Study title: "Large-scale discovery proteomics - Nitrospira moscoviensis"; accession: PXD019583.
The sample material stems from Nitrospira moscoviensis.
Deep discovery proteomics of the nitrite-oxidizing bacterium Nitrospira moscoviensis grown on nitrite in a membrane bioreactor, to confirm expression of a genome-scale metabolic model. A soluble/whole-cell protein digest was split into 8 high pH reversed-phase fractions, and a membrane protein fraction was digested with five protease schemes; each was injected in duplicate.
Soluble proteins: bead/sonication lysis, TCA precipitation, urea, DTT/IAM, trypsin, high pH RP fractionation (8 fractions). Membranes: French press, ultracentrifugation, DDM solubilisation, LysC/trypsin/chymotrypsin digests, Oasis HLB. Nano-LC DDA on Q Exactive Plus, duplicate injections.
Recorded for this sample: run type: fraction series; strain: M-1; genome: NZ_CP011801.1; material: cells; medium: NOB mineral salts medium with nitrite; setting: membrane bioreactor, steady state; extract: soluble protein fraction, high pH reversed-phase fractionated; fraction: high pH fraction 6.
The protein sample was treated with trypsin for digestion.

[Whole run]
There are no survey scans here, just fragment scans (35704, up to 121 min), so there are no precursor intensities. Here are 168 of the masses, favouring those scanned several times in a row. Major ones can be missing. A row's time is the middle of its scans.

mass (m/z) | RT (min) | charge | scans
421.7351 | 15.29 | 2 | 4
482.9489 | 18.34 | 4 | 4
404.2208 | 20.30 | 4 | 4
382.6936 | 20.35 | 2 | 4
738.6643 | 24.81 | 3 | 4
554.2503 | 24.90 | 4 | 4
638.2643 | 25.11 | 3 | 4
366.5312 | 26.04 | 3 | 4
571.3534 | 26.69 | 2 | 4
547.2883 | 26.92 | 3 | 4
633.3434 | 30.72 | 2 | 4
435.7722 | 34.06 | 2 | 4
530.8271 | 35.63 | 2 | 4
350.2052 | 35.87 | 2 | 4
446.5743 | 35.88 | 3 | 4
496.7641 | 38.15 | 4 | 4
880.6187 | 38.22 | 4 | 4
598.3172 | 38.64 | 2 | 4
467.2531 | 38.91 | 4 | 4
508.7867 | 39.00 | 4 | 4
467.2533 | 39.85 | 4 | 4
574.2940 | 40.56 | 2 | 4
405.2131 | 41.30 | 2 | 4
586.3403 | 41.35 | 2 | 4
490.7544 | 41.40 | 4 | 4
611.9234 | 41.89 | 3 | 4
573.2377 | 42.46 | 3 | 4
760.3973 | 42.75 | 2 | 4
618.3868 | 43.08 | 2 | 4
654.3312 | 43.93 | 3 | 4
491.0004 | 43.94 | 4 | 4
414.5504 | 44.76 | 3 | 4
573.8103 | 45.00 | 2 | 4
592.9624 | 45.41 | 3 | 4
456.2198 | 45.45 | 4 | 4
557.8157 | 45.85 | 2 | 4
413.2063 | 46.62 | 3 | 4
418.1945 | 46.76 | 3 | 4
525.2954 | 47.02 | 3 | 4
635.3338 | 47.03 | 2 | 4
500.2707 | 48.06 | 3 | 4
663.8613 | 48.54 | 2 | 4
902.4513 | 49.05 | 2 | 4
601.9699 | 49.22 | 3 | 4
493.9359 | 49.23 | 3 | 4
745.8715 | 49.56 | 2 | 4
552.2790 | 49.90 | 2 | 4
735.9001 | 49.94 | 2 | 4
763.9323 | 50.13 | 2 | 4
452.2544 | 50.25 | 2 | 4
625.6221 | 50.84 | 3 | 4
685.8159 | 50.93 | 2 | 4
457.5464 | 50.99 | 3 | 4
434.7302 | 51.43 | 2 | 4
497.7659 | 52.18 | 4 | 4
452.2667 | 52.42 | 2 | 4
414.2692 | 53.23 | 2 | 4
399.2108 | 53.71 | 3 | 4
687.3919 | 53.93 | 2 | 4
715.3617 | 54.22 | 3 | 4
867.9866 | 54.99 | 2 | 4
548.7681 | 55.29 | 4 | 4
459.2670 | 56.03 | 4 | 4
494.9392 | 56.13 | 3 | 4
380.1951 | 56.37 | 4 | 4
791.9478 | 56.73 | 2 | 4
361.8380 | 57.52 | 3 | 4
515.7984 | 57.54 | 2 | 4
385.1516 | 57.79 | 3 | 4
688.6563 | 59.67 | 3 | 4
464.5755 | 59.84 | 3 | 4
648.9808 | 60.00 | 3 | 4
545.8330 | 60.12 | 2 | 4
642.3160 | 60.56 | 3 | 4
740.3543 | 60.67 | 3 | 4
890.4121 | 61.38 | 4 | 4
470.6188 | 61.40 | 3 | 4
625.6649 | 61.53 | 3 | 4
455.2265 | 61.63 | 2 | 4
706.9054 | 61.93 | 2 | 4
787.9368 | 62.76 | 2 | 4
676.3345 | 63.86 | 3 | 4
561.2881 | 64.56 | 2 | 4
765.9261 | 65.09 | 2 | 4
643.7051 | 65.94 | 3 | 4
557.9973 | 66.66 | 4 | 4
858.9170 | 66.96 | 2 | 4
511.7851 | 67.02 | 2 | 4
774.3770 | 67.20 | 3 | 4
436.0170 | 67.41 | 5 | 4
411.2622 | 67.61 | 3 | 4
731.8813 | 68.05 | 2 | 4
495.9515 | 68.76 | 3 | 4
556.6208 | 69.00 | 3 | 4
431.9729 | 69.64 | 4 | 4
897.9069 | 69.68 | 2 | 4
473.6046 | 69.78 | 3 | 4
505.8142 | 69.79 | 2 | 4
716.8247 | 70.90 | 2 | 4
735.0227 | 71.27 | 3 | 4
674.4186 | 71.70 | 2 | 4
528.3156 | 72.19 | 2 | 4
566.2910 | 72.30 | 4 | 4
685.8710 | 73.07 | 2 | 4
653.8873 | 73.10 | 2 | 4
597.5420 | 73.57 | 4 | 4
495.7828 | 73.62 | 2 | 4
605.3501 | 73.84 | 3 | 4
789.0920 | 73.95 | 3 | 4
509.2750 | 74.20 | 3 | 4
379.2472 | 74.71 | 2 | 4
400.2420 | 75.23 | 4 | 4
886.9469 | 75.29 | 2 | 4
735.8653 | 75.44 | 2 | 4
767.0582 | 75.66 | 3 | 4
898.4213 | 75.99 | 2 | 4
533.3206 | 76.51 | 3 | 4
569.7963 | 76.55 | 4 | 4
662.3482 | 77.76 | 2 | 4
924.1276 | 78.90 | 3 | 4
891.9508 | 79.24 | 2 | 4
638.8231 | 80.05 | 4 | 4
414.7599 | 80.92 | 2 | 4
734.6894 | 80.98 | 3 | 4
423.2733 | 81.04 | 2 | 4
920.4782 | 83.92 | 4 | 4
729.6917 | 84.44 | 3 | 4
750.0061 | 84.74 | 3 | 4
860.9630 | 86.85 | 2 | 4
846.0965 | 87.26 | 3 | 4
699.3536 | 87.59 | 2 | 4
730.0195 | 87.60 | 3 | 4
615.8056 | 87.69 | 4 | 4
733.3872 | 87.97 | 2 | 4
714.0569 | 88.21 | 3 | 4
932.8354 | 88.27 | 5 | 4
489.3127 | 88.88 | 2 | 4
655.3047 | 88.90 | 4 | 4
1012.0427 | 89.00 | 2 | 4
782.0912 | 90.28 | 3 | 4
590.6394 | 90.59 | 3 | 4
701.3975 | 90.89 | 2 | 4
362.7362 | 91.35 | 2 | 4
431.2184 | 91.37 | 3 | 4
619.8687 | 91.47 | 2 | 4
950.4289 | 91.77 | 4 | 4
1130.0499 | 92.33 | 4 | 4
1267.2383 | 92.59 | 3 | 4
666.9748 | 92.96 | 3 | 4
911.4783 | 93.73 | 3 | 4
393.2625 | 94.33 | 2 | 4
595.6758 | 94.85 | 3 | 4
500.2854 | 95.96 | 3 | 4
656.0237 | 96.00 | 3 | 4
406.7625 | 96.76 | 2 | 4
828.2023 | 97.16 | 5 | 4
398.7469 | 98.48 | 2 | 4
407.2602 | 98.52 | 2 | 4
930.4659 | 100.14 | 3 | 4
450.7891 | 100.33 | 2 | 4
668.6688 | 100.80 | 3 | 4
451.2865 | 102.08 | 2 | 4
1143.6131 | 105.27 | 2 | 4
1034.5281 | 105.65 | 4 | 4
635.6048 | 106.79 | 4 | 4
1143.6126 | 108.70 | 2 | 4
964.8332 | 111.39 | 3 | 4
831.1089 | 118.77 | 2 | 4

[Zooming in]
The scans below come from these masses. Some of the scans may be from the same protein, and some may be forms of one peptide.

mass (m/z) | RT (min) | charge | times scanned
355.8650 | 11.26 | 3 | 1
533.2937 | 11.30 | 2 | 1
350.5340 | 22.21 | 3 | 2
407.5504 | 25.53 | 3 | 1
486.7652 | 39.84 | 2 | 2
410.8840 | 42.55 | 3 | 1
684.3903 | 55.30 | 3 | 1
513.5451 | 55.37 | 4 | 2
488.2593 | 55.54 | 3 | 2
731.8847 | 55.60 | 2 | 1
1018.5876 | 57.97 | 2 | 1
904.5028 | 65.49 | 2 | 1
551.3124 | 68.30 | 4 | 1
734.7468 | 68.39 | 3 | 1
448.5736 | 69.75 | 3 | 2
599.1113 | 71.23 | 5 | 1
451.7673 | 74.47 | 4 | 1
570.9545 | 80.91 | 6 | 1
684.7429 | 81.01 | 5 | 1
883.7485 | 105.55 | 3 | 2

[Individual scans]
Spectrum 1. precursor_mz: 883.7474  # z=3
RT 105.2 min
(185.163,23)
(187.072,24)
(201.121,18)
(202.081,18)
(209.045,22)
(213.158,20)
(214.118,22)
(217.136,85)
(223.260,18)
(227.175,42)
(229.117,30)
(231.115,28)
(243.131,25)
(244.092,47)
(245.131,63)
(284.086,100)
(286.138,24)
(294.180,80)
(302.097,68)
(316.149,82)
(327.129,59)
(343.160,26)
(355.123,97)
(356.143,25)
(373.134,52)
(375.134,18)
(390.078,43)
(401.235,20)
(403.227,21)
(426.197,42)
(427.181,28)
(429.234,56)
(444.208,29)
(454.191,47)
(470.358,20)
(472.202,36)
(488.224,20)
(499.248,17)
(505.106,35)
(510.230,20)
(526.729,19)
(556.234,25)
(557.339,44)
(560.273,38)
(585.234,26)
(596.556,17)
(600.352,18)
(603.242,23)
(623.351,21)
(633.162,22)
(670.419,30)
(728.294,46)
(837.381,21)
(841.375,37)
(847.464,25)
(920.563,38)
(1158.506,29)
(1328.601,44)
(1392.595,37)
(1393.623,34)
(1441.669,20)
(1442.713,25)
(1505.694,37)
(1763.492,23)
Peak identities: 294.180 -> y2, 556.234 -> y4, 728.294 -> y6, 841.375 -> y7, 1392.595 -> y12, 1505.694 -> y13, 187.072 -> b2, 302.097 -> b3, 373.134 -> b4, 472.202 -> b5, 603.242 -> b6, 327.129 -> y5-H2O^2, 1158.506 -> y10-CH4SO, 1328.601 -> y12-CH4SO, 284.086 -> b3-H2O, 355.123 -> b4-H2O, 454.191 -> b5-H2O, 585.234 -> b6-H2O, 444.208 -> a5, 244.092 -> int. GDA, 286.138 -> int. DAV, 316.149 -> int. LSD, 343.160 -> int. GDAV, 429.234 -> int. ILSD
Candidates, best first:
- EGDAVMILSDILGLEDHLGDM(+15.99)DFK: 0.90

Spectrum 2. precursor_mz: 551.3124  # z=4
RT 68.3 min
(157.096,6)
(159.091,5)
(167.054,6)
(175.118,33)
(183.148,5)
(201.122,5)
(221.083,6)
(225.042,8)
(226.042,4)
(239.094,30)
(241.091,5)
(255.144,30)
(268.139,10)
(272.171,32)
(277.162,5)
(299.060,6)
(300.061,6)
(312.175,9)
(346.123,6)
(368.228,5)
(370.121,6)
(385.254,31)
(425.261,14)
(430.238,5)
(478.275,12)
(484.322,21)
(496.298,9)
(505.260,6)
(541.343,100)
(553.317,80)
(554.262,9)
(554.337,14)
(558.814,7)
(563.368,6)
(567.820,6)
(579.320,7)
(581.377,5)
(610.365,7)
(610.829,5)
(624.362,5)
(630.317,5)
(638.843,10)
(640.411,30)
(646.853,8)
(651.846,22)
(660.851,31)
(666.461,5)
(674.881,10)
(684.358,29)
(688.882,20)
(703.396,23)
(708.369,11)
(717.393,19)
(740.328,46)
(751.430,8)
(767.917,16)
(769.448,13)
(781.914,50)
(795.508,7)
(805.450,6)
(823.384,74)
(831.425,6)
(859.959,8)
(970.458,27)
Peak identities: 175.118 -> y1, 272.171 -> y2, 385.254 -> y3, 484.322 -> y4, 541.343 -> y5, 640.411 -> y6, 769.448 -> y7, 554.262 -> b6, 740.328 -> b8, 505.260 -> b10^2, 660.851 -> b13^2, 717.393 -> b14^2, 781.914 -> b15^2, 859.959 -> b17^2, 255.144 -> y2-NH3, 368.228 -> y3-NH3, 651.846 -> b13-H2O^2, 157.096 -> int. VG
Candidates, best first:
- ADGRGPADIRPITIEVGVLPR: 0.99

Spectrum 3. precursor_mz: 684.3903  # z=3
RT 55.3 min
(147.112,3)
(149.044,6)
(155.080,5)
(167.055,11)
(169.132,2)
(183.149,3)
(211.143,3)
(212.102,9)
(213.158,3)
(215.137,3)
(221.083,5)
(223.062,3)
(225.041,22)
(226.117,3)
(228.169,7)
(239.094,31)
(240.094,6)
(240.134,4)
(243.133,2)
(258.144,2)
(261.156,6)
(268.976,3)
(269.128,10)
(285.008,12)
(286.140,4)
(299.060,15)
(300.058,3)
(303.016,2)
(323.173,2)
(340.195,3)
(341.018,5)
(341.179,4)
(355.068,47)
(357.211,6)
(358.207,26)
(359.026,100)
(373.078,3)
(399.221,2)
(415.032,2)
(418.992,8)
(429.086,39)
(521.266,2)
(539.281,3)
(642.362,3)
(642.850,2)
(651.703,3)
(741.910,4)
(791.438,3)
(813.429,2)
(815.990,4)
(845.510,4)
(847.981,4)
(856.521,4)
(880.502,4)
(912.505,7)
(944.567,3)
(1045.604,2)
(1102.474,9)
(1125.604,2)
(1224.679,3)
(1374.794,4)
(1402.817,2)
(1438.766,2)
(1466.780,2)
Peak identities: 147.112 -> y1, 261.156 -> y2, 358.207 -> y3, 642.362 -> y11^2, 741.910 -> y13^2, 791.438 -> y14^2, 847.981 -> y15^2, 912.505 -> y16^2, 228.169 -> b2, 357.211 -> b3, 340.195 -> y3-H2O, 341.179 -> y3-NH3, 880.502 -> y16-CH4SO^2, 211.143 -> b2-NH3
Candidates, best first:
- VKELVAQPIRDAIM(+15.99)IPNK: 0.90

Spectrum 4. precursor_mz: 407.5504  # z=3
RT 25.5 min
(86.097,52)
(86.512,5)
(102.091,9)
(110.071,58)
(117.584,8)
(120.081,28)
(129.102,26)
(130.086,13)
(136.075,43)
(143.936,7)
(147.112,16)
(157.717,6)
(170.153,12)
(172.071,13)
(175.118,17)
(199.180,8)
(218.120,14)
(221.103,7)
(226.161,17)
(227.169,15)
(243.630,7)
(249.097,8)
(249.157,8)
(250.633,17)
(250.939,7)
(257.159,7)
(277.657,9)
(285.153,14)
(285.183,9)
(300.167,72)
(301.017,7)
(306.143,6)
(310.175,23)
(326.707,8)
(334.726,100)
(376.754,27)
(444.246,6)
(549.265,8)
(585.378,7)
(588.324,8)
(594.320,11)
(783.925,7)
Peak identities: -
Candidates, best first: none found

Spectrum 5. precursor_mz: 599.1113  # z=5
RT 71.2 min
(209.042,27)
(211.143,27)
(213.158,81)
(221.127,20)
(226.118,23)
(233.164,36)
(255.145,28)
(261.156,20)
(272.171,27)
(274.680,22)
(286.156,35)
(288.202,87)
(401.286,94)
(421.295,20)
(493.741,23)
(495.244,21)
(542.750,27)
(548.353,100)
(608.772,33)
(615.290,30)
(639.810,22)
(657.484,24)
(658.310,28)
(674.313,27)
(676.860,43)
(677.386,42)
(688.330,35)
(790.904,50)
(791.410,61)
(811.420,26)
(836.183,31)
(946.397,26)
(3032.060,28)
Peak identities: 288.202 -> y2, 401.286 -> y3, 548.353 -> y4, 274.680 -> y4^2, 677.386 -> y5, 213.158 -> b2, 608.772 -> b10^2, 658.310 -> b11^2
Candidates, best first:
- VIVHPEC(+57.02)HEDVVNKADLIGSTEFIIR as its M+1 isotope: 0.85

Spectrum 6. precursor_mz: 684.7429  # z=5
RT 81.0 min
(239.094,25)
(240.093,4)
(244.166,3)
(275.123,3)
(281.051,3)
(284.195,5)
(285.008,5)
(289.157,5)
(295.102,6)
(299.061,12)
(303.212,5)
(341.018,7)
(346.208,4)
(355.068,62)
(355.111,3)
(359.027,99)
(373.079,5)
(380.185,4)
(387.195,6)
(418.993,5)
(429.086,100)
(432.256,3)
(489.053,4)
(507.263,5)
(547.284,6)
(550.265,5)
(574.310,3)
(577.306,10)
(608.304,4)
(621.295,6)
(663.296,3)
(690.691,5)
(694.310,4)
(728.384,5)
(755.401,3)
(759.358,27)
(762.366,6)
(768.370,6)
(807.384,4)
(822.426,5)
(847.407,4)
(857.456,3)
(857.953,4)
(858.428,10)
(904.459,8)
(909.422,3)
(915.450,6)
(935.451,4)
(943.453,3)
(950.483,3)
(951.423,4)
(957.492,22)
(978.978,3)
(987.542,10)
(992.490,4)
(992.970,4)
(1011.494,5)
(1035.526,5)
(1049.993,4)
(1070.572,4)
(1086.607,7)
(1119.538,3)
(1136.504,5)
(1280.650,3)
Peak identities: 303.212 -> y2, 432.256 -> y3, 547.284 -> y4, 759.358 -> y6, 380.185 -> y6^2, 858.428 -> y7, 957.492 -> y8, 1070.572 -> y9, 857.456 -> y15^2, 950.483 -> y17^2, 807.384 -> b7, 857.953 -> y15^2 M+1
Candidates, best first:
- IDAPHLC(+57.02)WAVENLADGHVVNHIVVPDDEKR as its M+1 isotope: 0.85

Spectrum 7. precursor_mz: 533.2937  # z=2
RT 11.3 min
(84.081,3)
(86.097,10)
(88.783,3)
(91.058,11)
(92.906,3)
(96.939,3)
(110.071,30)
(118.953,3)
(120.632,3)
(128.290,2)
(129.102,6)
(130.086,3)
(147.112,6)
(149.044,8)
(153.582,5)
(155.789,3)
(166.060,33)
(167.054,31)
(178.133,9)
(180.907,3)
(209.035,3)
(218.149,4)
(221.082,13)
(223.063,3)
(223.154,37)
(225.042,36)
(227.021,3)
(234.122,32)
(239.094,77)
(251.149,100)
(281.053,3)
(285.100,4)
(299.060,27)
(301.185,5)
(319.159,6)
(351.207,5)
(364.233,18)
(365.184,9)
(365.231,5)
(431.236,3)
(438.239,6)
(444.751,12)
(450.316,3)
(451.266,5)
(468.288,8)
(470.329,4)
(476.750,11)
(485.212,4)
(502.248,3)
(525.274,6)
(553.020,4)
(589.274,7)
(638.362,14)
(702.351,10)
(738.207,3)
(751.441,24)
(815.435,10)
Peak identities: 147.112 -> y1, 218.149 -> y2, 365.184 -> y3, 589.274 -> y5, 702.351 -> y6, 815.435 -> y7, 476.750 -> y8^2, 251.149 -> b2, 364.233 -> b3, 351.207 -> b6^2, 129.102 -> y1-H2O, 130.086 -> y1-NH3, 301.185 -> y3-CH4SO, 485.212 -> y4-NH3, 525.274 -> y5-CH4SO, 638.362 -> y6-CH4SO, 751.441 -> y7-CH4SO, 444.751 -> y8-CH4SO^2, 223.154 -> a2, 451.266 -> int. HILS, 84.081 -> K-NH3 immonium, 86.097 -> L/I immonium, 110.071 -> H immonium
Candidates, best first:
- LHILSHM(+15.99)AK: 0.99

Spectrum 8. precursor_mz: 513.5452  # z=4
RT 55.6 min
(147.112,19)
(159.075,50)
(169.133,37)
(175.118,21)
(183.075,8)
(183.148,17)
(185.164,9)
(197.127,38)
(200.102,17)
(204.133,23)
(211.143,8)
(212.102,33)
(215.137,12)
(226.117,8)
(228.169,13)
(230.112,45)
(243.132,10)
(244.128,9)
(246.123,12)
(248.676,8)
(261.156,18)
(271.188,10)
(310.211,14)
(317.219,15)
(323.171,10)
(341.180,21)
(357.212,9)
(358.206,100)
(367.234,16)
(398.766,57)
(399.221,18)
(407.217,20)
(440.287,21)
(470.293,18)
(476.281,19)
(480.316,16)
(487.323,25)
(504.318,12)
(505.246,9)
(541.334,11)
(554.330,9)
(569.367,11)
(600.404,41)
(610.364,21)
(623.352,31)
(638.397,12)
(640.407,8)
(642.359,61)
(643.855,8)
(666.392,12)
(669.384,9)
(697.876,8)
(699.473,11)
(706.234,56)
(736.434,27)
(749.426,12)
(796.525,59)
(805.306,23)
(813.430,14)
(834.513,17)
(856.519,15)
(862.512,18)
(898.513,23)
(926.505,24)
Same neutral mass as scan 3, at another charge and at about the same time. Recurring here: that scan's b2, b3, y1, y2, y3 and y11^2.
Peak identities: 147.112 -> y1, 261.156 -> y2, 358.206 -> y3, 642.359 -> y11^2, 228.169 -> b2, 357.212 -> b3, 470.293 -> b4, 569.367 -> b5, 640.407 -> b6, 244.128 -> y2-NH3, 341.180 -> y3-NH3, 554.330 -> y5-CH4SO, 610.364 -> y11-CH4SO^2, 697.876 -> y12-NH3^2, 211.143 -> b2-NH3, 666.392 -> int. PIRDAI
Candidates, best first:
- VKELVAQPIRDAIM(+15.99)IPNK: 0.99

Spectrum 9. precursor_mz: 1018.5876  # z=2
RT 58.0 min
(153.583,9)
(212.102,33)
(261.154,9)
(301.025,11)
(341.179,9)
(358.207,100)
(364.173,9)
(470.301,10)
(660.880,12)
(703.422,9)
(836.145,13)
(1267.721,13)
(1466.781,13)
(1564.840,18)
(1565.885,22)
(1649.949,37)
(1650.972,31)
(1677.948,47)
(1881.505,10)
Peak identities: 261.154 -> y2, 358.207 -> y3, 1267.721 -> y11, 1466.781 -> y13, 1565.885 -> y14, 470.301 -> b4, 660.880 -> b12^2, 1677.948 -> b15, 341.179 -> y3-NH3, 212.102 -> int. PN
Candidates, best first:
- VKELVAQPIRDAIMIPNK as its M+1 isotope: 0.90

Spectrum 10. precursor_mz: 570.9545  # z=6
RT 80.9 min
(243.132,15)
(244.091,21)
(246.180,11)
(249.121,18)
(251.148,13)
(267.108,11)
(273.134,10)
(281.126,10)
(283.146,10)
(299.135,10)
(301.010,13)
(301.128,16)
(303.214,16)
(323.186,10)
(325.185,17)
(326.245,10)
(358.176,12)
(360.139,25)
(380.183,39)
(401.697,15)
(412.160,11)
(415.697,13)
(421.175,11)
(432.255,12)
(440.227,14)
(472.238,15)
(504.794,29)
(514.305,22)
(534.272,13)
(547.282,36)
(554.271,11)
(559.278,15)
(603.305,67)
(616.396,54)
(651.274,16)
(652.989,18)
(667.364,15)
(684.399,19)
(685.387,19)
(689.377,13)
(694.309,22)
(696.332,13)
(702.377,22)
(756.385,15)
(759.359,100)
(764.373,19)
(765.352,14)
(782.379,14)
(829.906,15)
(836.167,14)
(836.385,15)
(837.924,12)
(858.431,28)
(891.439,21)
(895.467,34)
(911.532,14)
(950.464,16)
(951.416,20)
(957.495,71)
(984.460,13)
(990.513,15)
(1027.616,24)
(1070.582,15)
Peak identities: 303.214 -> y2, 432.255 -> y3, 547.282 -> y4, 759.359 -> y6, 380.183 -> y6^2, 858.431 -> y7, 957.495 -> y8, 1070.582 -> y9, 534.272 -> b5, 702.377 -> y12-NH3^2, 244.091 -> int. ADG, 694.309 -> int. PHLC(+57.02)W, 765.352 -> int. PHLC(+57.02)WA
Candidates, best first:
- IDAPHLC(+57.02)WAVENLADGHVVNHIVVPDDEKR as its M+2 isotope: 0.85

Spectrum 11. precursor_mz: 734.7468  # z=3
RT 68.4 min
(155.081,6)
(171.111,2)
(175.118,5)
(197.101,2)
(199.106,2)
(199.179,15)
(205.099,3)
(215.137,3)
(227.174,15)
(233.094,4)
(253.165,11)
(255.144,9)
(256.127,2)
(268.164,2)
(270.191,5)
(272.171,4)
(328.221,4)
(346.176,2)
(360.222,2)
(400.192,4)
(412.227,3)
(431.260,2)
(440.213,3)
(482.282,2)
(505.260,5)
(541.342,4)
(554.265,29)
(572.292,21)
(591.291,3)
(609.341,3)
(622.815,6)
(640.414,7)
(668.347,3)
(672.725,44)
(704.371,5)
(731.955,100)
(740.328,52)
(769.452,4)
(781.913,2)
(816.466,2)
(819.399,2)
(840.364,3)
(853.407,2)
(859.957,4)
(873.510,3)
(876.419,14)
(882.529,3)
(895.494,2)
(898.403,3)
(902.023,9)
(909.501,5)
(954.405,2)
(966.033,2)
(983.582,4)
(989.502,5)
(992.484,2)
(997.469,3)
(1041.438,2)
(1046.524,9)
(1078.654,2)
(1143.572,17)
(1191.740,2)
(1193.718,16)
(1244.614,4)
The same neutral mass as scan 2, in a different charge state and at about the same time. Recurring here: scan 2's b10^2, b15^2, b17^2, y1, y2, y5, y6 and y7.
Peak identities: 175.118 -> y1, 272.171 -> y2, 541.342 -> y5, 640.414 -> y6, 769.452 -> y7, 882.529 -> y8, 983.582 -> y9, 1193.718 -> y11, 731.955 -> y13^2, 873.510 -> y16^2, 902.023 -> y17^2, 672.725 -> y19^3, 400.192 -> b4, 554.265 -> b6, 740.328 -> b8, 853.407 -> b9, 505.260 -> b10^2, 781.913 -> b15^2, 859.957 -> b17^2, 966.033 -> b19^2, 255.144 -> y2-NH3, 1078.654 -> y10-H2O, 816.466 -> y15-NH3^2, 992.484 -> b10-NH3, 155.081 -> int. GP, 215.137 -> int. IT, 270.191 -> int. IR, 328.221 -> int. ITI
Candidates, best first:
- ADGRGPADIRPITIEVGVLPR: 0.99

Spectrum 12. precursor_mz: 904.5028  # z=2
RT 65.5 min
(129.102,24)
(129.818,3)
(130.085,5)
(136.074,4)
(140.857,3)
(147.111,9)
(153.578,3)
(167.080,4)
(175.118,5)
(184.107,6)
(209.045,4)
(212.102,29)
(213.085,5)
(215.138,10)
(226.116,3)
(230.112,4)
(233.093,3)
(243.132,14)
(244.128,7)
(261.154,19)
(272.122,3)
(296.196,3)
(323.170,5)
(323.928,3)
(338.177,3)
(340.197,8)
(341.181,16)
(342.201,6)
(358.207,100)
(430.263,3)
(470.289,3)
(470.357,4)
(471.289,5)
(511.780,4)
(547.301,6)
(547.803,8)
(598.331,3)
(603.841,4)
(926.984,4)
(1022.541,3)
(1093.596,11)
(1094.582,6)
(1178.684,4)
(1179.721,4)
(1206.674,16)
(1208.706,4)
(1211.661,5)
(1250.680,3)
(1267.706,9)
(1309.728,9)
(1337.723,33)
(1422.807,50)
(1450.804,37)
Compared with scan 3, the neutral mass is about 243.16 Da lighter. Shared peaks include scan 3's y1, y2 and y3.
Peak identities: 147.111 -> y1, 261.154 -> y2, 358.207 -> y3, 471.289 -> y4, 1267.706 -> y11, 243.132 -> b2, 342.201 -> b3, 1022.541 -> b9, 511.780 -> b9^2, 1093.596 -> b10, 547.301 -> b10^2, 1206.674 -> b11, 603.841 -> b11^2, 1337.723 -> b12, 1450.804 -> b13, 129.102 -> y1-H2O, 130.085 -> y1-NH3, 244.128 -> y2-NH3, 340.197 -> y3-H2O, 341.181 -> y3-NH3, 1250.680 -> y11-NH3, 215.138 -> a2, 1178.684 -> a11, 1309.728 -> a12, 1422.807 -> a13, 184.107 -> int. PN-CO, 212.102 -> int. PN, 226.116 -> int. QP
Candidates, best first:
- ELVAQPIRDAIMIPNK: 0.98

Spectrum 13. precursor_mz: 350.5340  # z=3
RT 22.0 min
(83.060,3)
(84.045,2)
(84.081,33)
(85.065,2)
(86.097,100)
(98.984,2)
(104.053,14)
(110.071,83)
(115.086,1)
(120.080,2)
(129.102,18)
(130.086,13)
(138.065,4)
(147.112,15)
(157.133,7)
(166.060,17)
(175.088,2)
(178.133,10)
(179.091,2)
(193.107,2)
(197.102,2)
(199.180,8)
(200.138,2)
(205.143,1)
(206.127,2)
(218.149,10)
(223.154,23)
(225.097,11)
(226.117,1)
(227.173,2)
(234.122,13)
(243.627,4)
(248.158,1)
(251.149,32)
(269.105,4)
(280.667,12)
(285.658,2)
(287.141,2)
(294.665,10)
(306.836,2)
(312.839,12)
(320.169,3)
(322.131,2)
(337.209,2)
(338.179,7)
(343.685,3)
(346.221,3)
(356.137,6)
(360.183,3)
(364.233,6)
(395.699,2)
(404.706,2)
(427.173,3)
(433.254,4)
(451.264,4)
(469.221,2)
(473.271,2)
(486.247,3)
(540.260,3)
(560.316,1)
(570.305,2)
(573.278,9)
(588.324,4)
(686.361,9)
Compared with scan 7, this peptide measures about 15.99 Da lighter. Shared peaks include that scan's b2, b3, y1 and y2. Shifted by that mass: scan 7's y5 to 573.278, y6 to 686.361.
Peak identities: 147.112 -> y1, 218.149 -> y2, 486.247 -> y4, 243.627 -> y4^2, 573.278 -> y5, 287.141 -> y5^2, 686.361 -> y6, 343.685 -> y6^2, 312.839 -> y8^3, 251.149 -> b2, 364.233 -> b3, 129.102 -> y1-H2O, 130.086 -> y1-NH3, 200.138 -> y2-H2O, 469.221 -> y4-NH3, 346.221 -> b3-H2O, 223.154 -> a2, 197.102 -> int. SH-CO, 199.180 -> int. IL-CO, 225.097 -> int. SH, 227.173 -> int. IL, 269.105 -> int. HM, 320.169 -> int. LSH-H2O, 338.179 -> int. LSH, 356.137 -> int. SHM, 427.173 -> int. SHMA, 451.264 -> int. HILS, 84.081 -> K-NH3 immonium, 86.097 -> L/I immonium, 104.053 -> M immonium, 110.071 -> H immonium
Candidates, best first:
- LHILSHMAK: 0.99

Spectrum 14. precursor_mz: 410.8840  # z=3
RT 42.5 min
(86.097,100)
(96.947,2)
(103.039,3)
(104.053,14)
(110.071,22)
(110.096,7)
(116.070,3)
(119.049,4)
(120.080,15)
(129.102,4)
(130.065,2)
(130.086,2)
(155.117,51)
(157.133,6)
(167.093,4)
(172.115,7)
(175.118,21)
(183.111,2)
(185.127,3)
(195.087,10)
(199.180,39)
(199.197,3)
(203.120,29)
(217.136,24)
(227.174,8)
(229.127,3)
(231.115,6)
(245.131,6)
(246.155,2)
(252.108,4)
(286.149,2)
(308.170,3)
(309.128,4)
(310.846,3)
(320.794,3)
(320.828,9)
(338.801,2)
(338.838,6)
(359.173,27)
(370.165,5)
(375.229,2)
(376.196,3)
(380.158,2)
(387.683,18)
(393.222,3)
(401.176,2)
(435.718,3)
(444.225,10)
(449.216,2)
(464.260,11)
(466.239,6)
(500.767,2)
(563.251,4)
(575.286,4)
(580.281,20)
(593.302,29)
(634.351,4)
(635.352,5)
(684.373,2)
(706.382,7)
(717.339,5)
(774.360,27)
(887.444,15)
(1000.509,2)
Peak identities: 175.118 -> y1, 466.239 -> y3, 580.281 -> y4, 717.339 -> y5, 359.173 -> y5^2, 774.360 -> y6, 387.683 -> y6^2, 887.444 -> y7, 444.225 -> y7^2, 500.767 -> y8^2, 231.115 -> b2, 286.149 -> y2-NH3, 449.216 -> y3-NH3, 563.251 -> y4-NH3, 203.120 -> a2, 167.093 -> int. GH-CO, 195.087 -> int. GH, 217.136 -> int. MI-CO, 245.131 -> int. MI, 252.108 -> int. HN, 308.170 -> int. LGH, 309.128 -> int. GHN, 86.097 -> L/I immonium, 104.053 -> M immonium, 110.071 -> H immonium
Candidates, best first:
- VMILGHNYQR: 0.99
Likely also present: LLEAFAR, charge 2, m/z 410.24; its peaks: 227.174 -> b2, 246.155 -> y2, 393.222 -> y3, 464.260 -> y4, 593.302 -> y5, 706.382 -> y6

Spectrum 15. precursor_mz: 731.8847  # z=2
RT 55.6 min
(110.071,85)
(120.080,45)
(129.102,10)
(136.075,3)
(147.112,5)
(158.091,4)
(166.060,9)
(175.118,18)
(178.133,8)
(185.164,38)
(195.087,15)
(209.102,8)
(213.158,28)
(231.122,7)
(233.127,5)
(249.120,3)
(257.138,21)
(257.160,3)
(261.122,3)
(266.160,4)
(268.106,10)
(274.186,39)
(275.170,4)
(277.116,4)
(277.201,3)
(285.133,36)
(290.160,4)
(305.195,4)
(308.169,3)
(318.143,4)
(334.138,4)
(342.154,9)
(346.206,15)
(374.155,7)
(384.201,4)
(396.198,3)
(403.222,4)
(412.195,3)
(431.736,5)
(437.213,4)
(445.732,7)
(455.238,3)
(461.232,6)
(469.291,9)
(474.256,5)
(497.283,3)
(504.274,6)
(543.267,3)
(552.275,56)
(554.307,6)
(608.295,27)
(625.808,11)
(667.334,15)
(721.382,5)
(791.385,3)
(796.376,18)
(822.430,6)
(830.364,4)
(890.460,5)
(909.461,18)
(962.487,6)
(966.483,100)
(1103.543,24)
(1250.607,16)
Peak identities: 175.118 -> y1, 274.186 -> y2, 504.274 -> y4, 667.334 -> y5, 796.376 -> y6, 909.461 -> y7, 455.238 -> y7^2, 966.483 -> y8, 1103.543 -> y9, 552.275 -> y9^2, 1250.607 -> y10, 625.808 -> y10^2, 213.158 -> b2, 497.283 -> b4, 554.307 -> b5, 158.091 -> y1-NH3, 257.160 -> y2-NH3, 543.267 -> y9-H2O^2, 185.164 -> a2, 469.291 -> a4, 195.087 -> int. HG, 257.138 -> int. FH-CO, 285.133 -> int. FH, 308.169 -> int. HGL, 342.154 -> int. FHG, 384.201 -> int. VFH, 437.213 -> int. HGLE, 110.071 -> H immonium, 120.080 -> F immonium, 136.075 -> Y immonium
Candidates, best first:
- IVFHGLEYTEVR: 0.99
Likely also present: KHHAPYGVFEGM(+15.99)TIFDAGAK, charge 3, m/z 731.35; its peaks: 147.112 -> y1, 266.160 -> b2, 275.170 -> y3, 346.206 -> y4, 461.232 -> y5, 474.256 -> b4, 721.382 -> y7, 791.385 -> b7, 822.430 -> y8, 890.460 -> b8

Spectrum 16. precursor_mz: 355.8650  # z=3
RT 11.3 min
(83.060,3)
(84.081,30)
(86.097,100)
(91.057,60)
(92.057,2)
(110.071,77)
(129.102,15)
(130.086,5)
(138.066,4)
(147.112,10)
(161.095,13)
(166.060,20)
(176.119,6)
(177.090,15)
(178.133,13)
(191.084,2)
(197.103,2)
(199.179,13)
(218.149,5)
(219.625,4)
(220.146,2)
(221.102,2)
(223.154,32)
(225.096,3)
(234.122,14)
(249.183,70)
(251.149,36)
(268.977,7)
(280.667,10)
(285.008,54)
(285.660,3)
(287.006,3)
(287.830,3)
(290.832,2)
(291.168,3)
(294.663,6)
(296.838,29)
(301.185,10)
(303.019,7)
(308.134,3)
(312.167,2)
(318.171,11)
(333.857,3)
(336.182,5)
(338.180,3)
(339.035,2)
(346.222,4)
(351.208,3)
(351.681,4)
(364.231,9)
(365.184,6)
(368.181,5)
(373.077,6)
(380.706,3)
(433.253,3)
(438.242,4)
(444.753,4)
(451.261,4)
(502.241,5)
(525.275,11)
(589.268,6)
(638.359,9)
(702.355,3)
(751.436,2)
Same neutral mass as scan 7, in a different charge state and at about the same time. Shared peaks include that scan's b2, b3, b6^2, y1, y2, y3, y5 and y6.
Peak identities: 147.112 -> y1, 218.149 -> y2, 365.184 -> y3, 502.241 -> y4, 589.268 -> y5, 702.355 -> y6, 351.681 -> y6^2, 318.171 -> y8^3, 251.149 -> b2, 364.231 -> b3, 351.208 -> b6^2, 129.102 -> y1-H2O, 130.086 -> y1-NH3, 301.185 -> y3-CH4SO, 438.242 -> y4-CH4SO, 525.275 -> y5-CH4SO, 638.359 -> y6-CH4SO, 346.222 -> b3-H2O, 223.154 -> a2, 338.180 -> int. LSH, 451.261 -> int. HILS, 84.081 -> K-NH3 immonium, 86.097 -> L/I immonium, 110.071 -> H immonium
Candidates, best first:
- LHILSHM(+15.99)AK: 0.99

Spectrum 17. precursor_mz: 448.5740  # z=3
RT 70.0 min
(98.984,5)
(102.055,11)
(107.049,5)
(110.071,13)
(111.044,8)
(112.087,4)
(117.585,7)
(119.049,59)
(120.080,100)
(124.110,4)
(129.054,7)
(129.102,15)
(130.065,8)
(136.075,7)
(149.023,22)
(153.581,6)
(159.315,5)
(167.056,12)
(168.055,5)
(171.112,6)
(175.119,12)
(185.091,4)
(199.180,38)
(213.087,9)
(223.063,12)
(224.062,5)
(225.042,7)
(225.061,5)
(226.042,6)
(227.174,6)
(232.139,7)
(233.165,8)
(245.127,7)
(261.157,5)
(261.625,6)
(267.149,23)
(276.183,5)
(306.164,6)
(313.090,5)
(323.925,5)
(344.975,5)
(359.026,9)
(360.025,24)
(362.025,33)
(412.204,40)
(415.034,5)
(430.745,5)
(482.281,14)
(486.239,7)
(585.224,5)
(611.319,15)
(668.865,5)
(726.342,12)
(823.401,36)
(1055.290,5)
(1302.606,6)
Peak identities: 175.119 -> y1, 232.139 -> y2, 482.281 -> y4, 611.319 -> y5, 306.164 -> y5^2, 726.342 -> y6, 823.401 -> y7, 412.204 -> y7^2, 227.174 -> b2, 199.180 -> a2, 171.112 -> int. LG, 185.091 -> int. PD-CO, 213.087 -> int. PD, 233.165 -> int. LF-CO, 245.127 -> int. FP, 261.157 -> int. LF, 102.055 -> E immonium, 110.071 -> H immonium, 112.087 -> R-NH3 immonium, 120.080 -> F immonium
Candidates, best first:
- ILFFPDEHLGR: 0.99

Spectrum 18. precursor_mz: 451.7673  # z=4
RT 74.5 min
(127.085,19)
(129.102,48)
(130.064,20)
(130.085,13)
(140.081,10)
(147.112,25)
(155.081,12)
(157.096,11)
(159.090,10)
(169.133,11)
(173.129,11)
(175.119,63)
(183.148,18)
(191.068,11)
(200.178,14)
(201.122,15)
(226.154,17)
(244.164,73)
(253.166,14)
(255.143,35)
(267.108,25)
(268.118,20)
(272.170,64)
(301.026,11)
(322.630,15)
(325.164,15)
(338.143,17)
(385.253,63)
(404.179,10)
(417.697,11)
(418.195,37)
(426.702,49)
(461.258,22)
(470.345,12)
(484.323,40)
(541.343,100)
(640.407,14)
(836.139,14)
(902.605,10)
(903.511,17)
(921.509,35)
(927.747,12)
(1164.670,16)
Peak identities: 175.119 -> y1, 272.170 -> y2, 385.253 -> y3, 484.323 -> y4, 541.343 -> y5, 640.407 -> y6, 155.081 -> b2, 921.509 -> b9, 461.258 -> b9^2, 255.143 -> y2-NH3, 127.085 -> a2, 129.102 -> int. VG-CO, 157.096 -> int. VG
Candidates, best first:
- GPADIRPITIEVGVLPR as its M+1 isotope: 0.99

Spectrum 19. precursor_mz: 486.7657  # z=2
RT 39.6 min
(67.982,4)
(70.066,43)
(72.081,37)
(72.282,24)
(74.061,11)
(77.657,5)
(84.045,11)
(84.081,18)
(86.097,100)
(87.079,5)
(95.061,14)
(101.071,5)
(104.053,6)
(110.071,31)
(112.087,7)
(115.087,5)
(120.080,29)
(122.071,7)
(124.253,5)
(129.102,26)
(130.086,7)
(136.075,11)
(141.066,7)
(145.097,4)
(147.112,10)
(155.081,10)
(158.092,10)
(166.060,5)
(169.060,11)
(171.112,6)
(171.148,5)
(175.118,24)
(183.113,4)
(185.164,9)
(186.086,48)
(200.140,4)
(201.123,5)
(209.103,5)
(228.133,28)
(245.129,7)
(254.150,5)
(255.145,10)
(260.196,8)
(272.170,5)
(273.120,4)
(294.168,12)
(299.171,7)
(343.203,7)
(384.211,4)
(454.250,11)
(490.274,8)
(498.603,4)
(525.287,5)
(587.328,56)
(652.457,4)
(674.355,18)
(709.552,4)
Peak identities: 175.118 -> y1, 272.170 -> y2, 343.203 -> y3, 490.274 -> y4, 587.328 -> y5, 294.168 -> y5^2, 674.355 -> y6, 186.086 -> b2, 299.171 -> b3, 255.145 -> y2-NH3, 169.060 -> b2-NH3, 158.092 -> a2, 183.113 -> int. LS-H2O, 200.140 -> int. NL-CO, 201.123 -> int. LS, 228.133 -> int. NL, 245.129 -> int. PF, 70.066 -> P immonium, 86.097 -> L/I immonium, 112.087 -> R-NH3 immonium, 120.080 -> F immonium
Candidates, best first:
- ANLSPFAPR: 0.99

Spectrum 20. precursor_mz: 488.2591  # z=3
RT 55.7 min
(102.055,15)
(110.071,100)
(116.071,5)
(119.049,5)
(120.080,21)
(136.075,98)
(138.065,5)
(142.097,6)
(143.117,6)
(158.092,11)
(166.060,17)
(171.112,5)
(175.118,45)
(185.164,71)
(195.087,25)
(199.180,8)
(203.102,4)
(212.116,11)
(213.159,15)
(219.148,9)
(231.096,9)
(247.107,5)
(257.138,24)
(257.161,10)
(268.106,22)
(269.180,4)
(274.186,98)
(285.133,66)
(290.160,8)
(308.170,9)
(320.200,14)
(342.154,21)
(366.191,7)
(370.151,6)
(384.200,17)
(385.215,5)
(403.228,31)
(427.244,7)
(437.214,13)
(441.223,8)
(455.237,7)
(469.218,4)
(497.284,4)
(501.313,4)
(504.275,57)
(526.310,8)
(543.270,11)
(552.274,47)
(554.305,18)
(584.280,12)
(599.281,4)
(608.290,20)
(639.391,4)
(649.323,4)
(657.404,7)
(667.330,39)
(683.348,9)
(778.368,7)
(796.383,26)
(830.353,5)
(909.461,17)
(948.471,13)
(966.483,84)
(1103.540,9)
Same neutral mass as scan 15, at another charge and at about the same time. The peaks in common include scan 15's y2, y4, y6, y7, y7^2, y8, y9 and y9^2.
Peak identities: 175.118 -> y1, 274.186 -> y2, 403.228 -> y3, 504.275 -> y4, 796.383 -> y6, 909.461 -> y7, 455.237 -> y7^2, 966.483 -> y8, 1103.540 -> y9, 552.274 -> y9^2, 213.159 -> b2, 497.284 -> b4, 554.305 -> b5, 158.092 -> y1-NH3, 257.161 -> y2-NH3, 385.215 -> y3-H2O, 649.323 -> y5-H2O, 778.368 -> y6-H2O, 948.471 -> y8-H2O, 543.270 -> y9-H2O^2, 185.164 -> a2, 526.310 -> a5, 143.117 -> int. GL-CO, 171.112 -> int. GL, 195.087 -> int. HG, 203.102 -> int. TE-CO, 231.096 -> int. TE, 257.138 -> int. FH-CO, 285.133 -> int. FH, 308.170 -> int. HGL, 342.154 -> int. FHG, 384.200 -> int. VFH, 437.214 -> int. HGLE, 441.223 -> int. VFHG, 102.055 -> E immonium, 110.071 -> H immonium, 120.080 -> F immonium, 136.075 -> Y immonium
Candidates, best first:
- IVFHGLEYTEVR: 0.99

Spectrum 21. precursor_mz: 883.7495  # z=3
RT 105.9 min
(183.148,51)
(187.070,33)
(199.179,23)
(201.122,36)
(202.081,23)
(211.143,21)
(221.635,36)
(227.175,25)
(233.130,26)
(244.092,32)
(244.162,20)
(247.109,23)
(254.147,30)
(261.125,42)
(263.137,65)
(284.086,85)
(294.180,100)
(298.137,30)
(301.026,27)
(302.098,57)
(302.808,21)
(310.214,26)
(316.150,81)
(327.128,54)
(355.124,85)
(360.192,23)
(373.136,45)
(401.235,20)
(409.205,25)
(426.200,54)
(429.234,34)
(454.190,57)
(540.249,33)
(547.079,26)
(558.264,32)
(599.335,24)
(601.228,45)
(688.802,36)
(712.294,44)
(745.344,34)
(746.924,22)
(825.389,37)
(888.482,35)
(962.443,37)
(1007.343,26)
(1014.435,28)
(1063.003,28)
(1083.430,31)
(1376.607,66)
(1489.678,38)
The same precursor as scan 1. A modification may sit on another residue here, which would move the fragments between the two sites. The peaks in common include that scan's b2, b3, b4 and y2.
Peak identities: 294.180 -> y2, 409.205 -> y3, 540.249 -> y4, 712.294 -> y6, 825.389 -> y7, 962.443 -> y8, 1376.607 -> y12, 688.802 -> y12^2, 1489.678 -> y13, 745.344 -> y13^2, 187.070 -> b2, 302.098 -> b3, 373.136 -> b4, 284.086 -> b3-H2O, 355.124 -> b4-H2O, 454.190 -> b5-H2O, 601.228 -> b6-H2O, 199.179 -> int. IL-CO, 201.122 -> int. LS, 227.175 -> int. IL, 233.130 -> int. M(+15.99)I-CO, 244.092 -> int. GDA, 247.109 -> int. VM(+15.99), 261.125 -> int. M(+15.99)I, 298.137 -> int. LSD-H2O, 316.150 -> int. LSD, 360.192 -> int. VM(+15.99)I, 429.234 -> int. ILSD
Candidates, best first:
- EGDAVM(+15.99)ILSDILGLEDHLGDMDFK: 0.90

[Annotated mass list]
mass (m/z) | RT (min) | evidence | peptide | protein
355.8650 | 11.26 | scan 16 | LHILSHM(+15.99)AK | pnp
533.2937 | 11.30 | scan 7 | LHILSHM(+15.99)AK | pnp
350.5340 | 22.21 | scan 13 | LHILSHMAK | pnp
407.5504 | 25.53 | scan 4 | unknown | -
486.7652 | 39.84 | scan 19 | ANLSPFAPR | pnp
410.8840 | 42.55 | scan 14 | VMILGHNYQR | nadA
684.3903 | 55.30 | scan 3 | VKELVAQPIRDAIM(+15.99)IPNK | pnp
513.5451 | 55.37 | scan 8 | VKELVAQPIRDAIM(+15.99)IPNK | pnp
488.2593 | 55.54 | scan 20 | IVFHGLEYTEVR | pnp
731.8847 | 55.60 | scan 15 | IVFHGLEYTEVR | pnp
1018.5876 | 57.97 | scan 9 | VKELVAQPIRDAIMIPNK as its M+1 isotope | pnp
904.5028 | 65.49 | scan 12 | ELVAQPIRDAIMIPNK | pnp
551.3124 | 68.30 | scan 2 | ADGRGPADIRPITIEVGVLPR | pnp
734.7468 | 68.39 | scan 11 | ADGRGPADIRPITIEVGVLPR | pnp
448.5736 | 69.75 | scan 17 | ILFFPDEHLGR | nadA
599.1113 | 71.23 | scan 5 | VIVHPEC(+57.02)HEDVVNKADLIGSTEFIIR as its M+1 isotope | nadA
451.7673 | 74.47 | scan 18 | GPADIRPITIEVGVLPR as its M+1 isotope | pnp
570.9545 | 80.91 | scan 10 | IDAPHLC(+57.02)WAVENLADGHVVNHIVVPDDEKR as its M+2 isotope | nadA
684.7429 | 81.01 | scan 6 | IDAPHLC(+57.02)WAVENLADGHVVNHIVVPDDEKR as its M+1 isotope | nadA
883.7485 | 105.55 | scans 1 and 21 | EGDAVM(+15.99)ILSDILGLEDHLGDMDFK | pnp

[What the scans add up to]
- Scans 1, 2, 3, 7, 8, 9, 11, 12, 13, 15, 16, 18, 19, 20 and 21: 8 peptides of Polyribonucleotide nucleotidyltransferase (pnp, A0A0K2GJQ2). These scans cover residues 244-261, 293-304, 314-334, 469-492, 529-537 and 544-552 of its 705 residues.
- Scans 5, 6, 10, 14 and 17: 4 peptides of Quinolinate synthase (nadA, A0A0K2G935). These scans cover residues 37-46, 177-187, 252-277 and 325-354 of its 367 residues.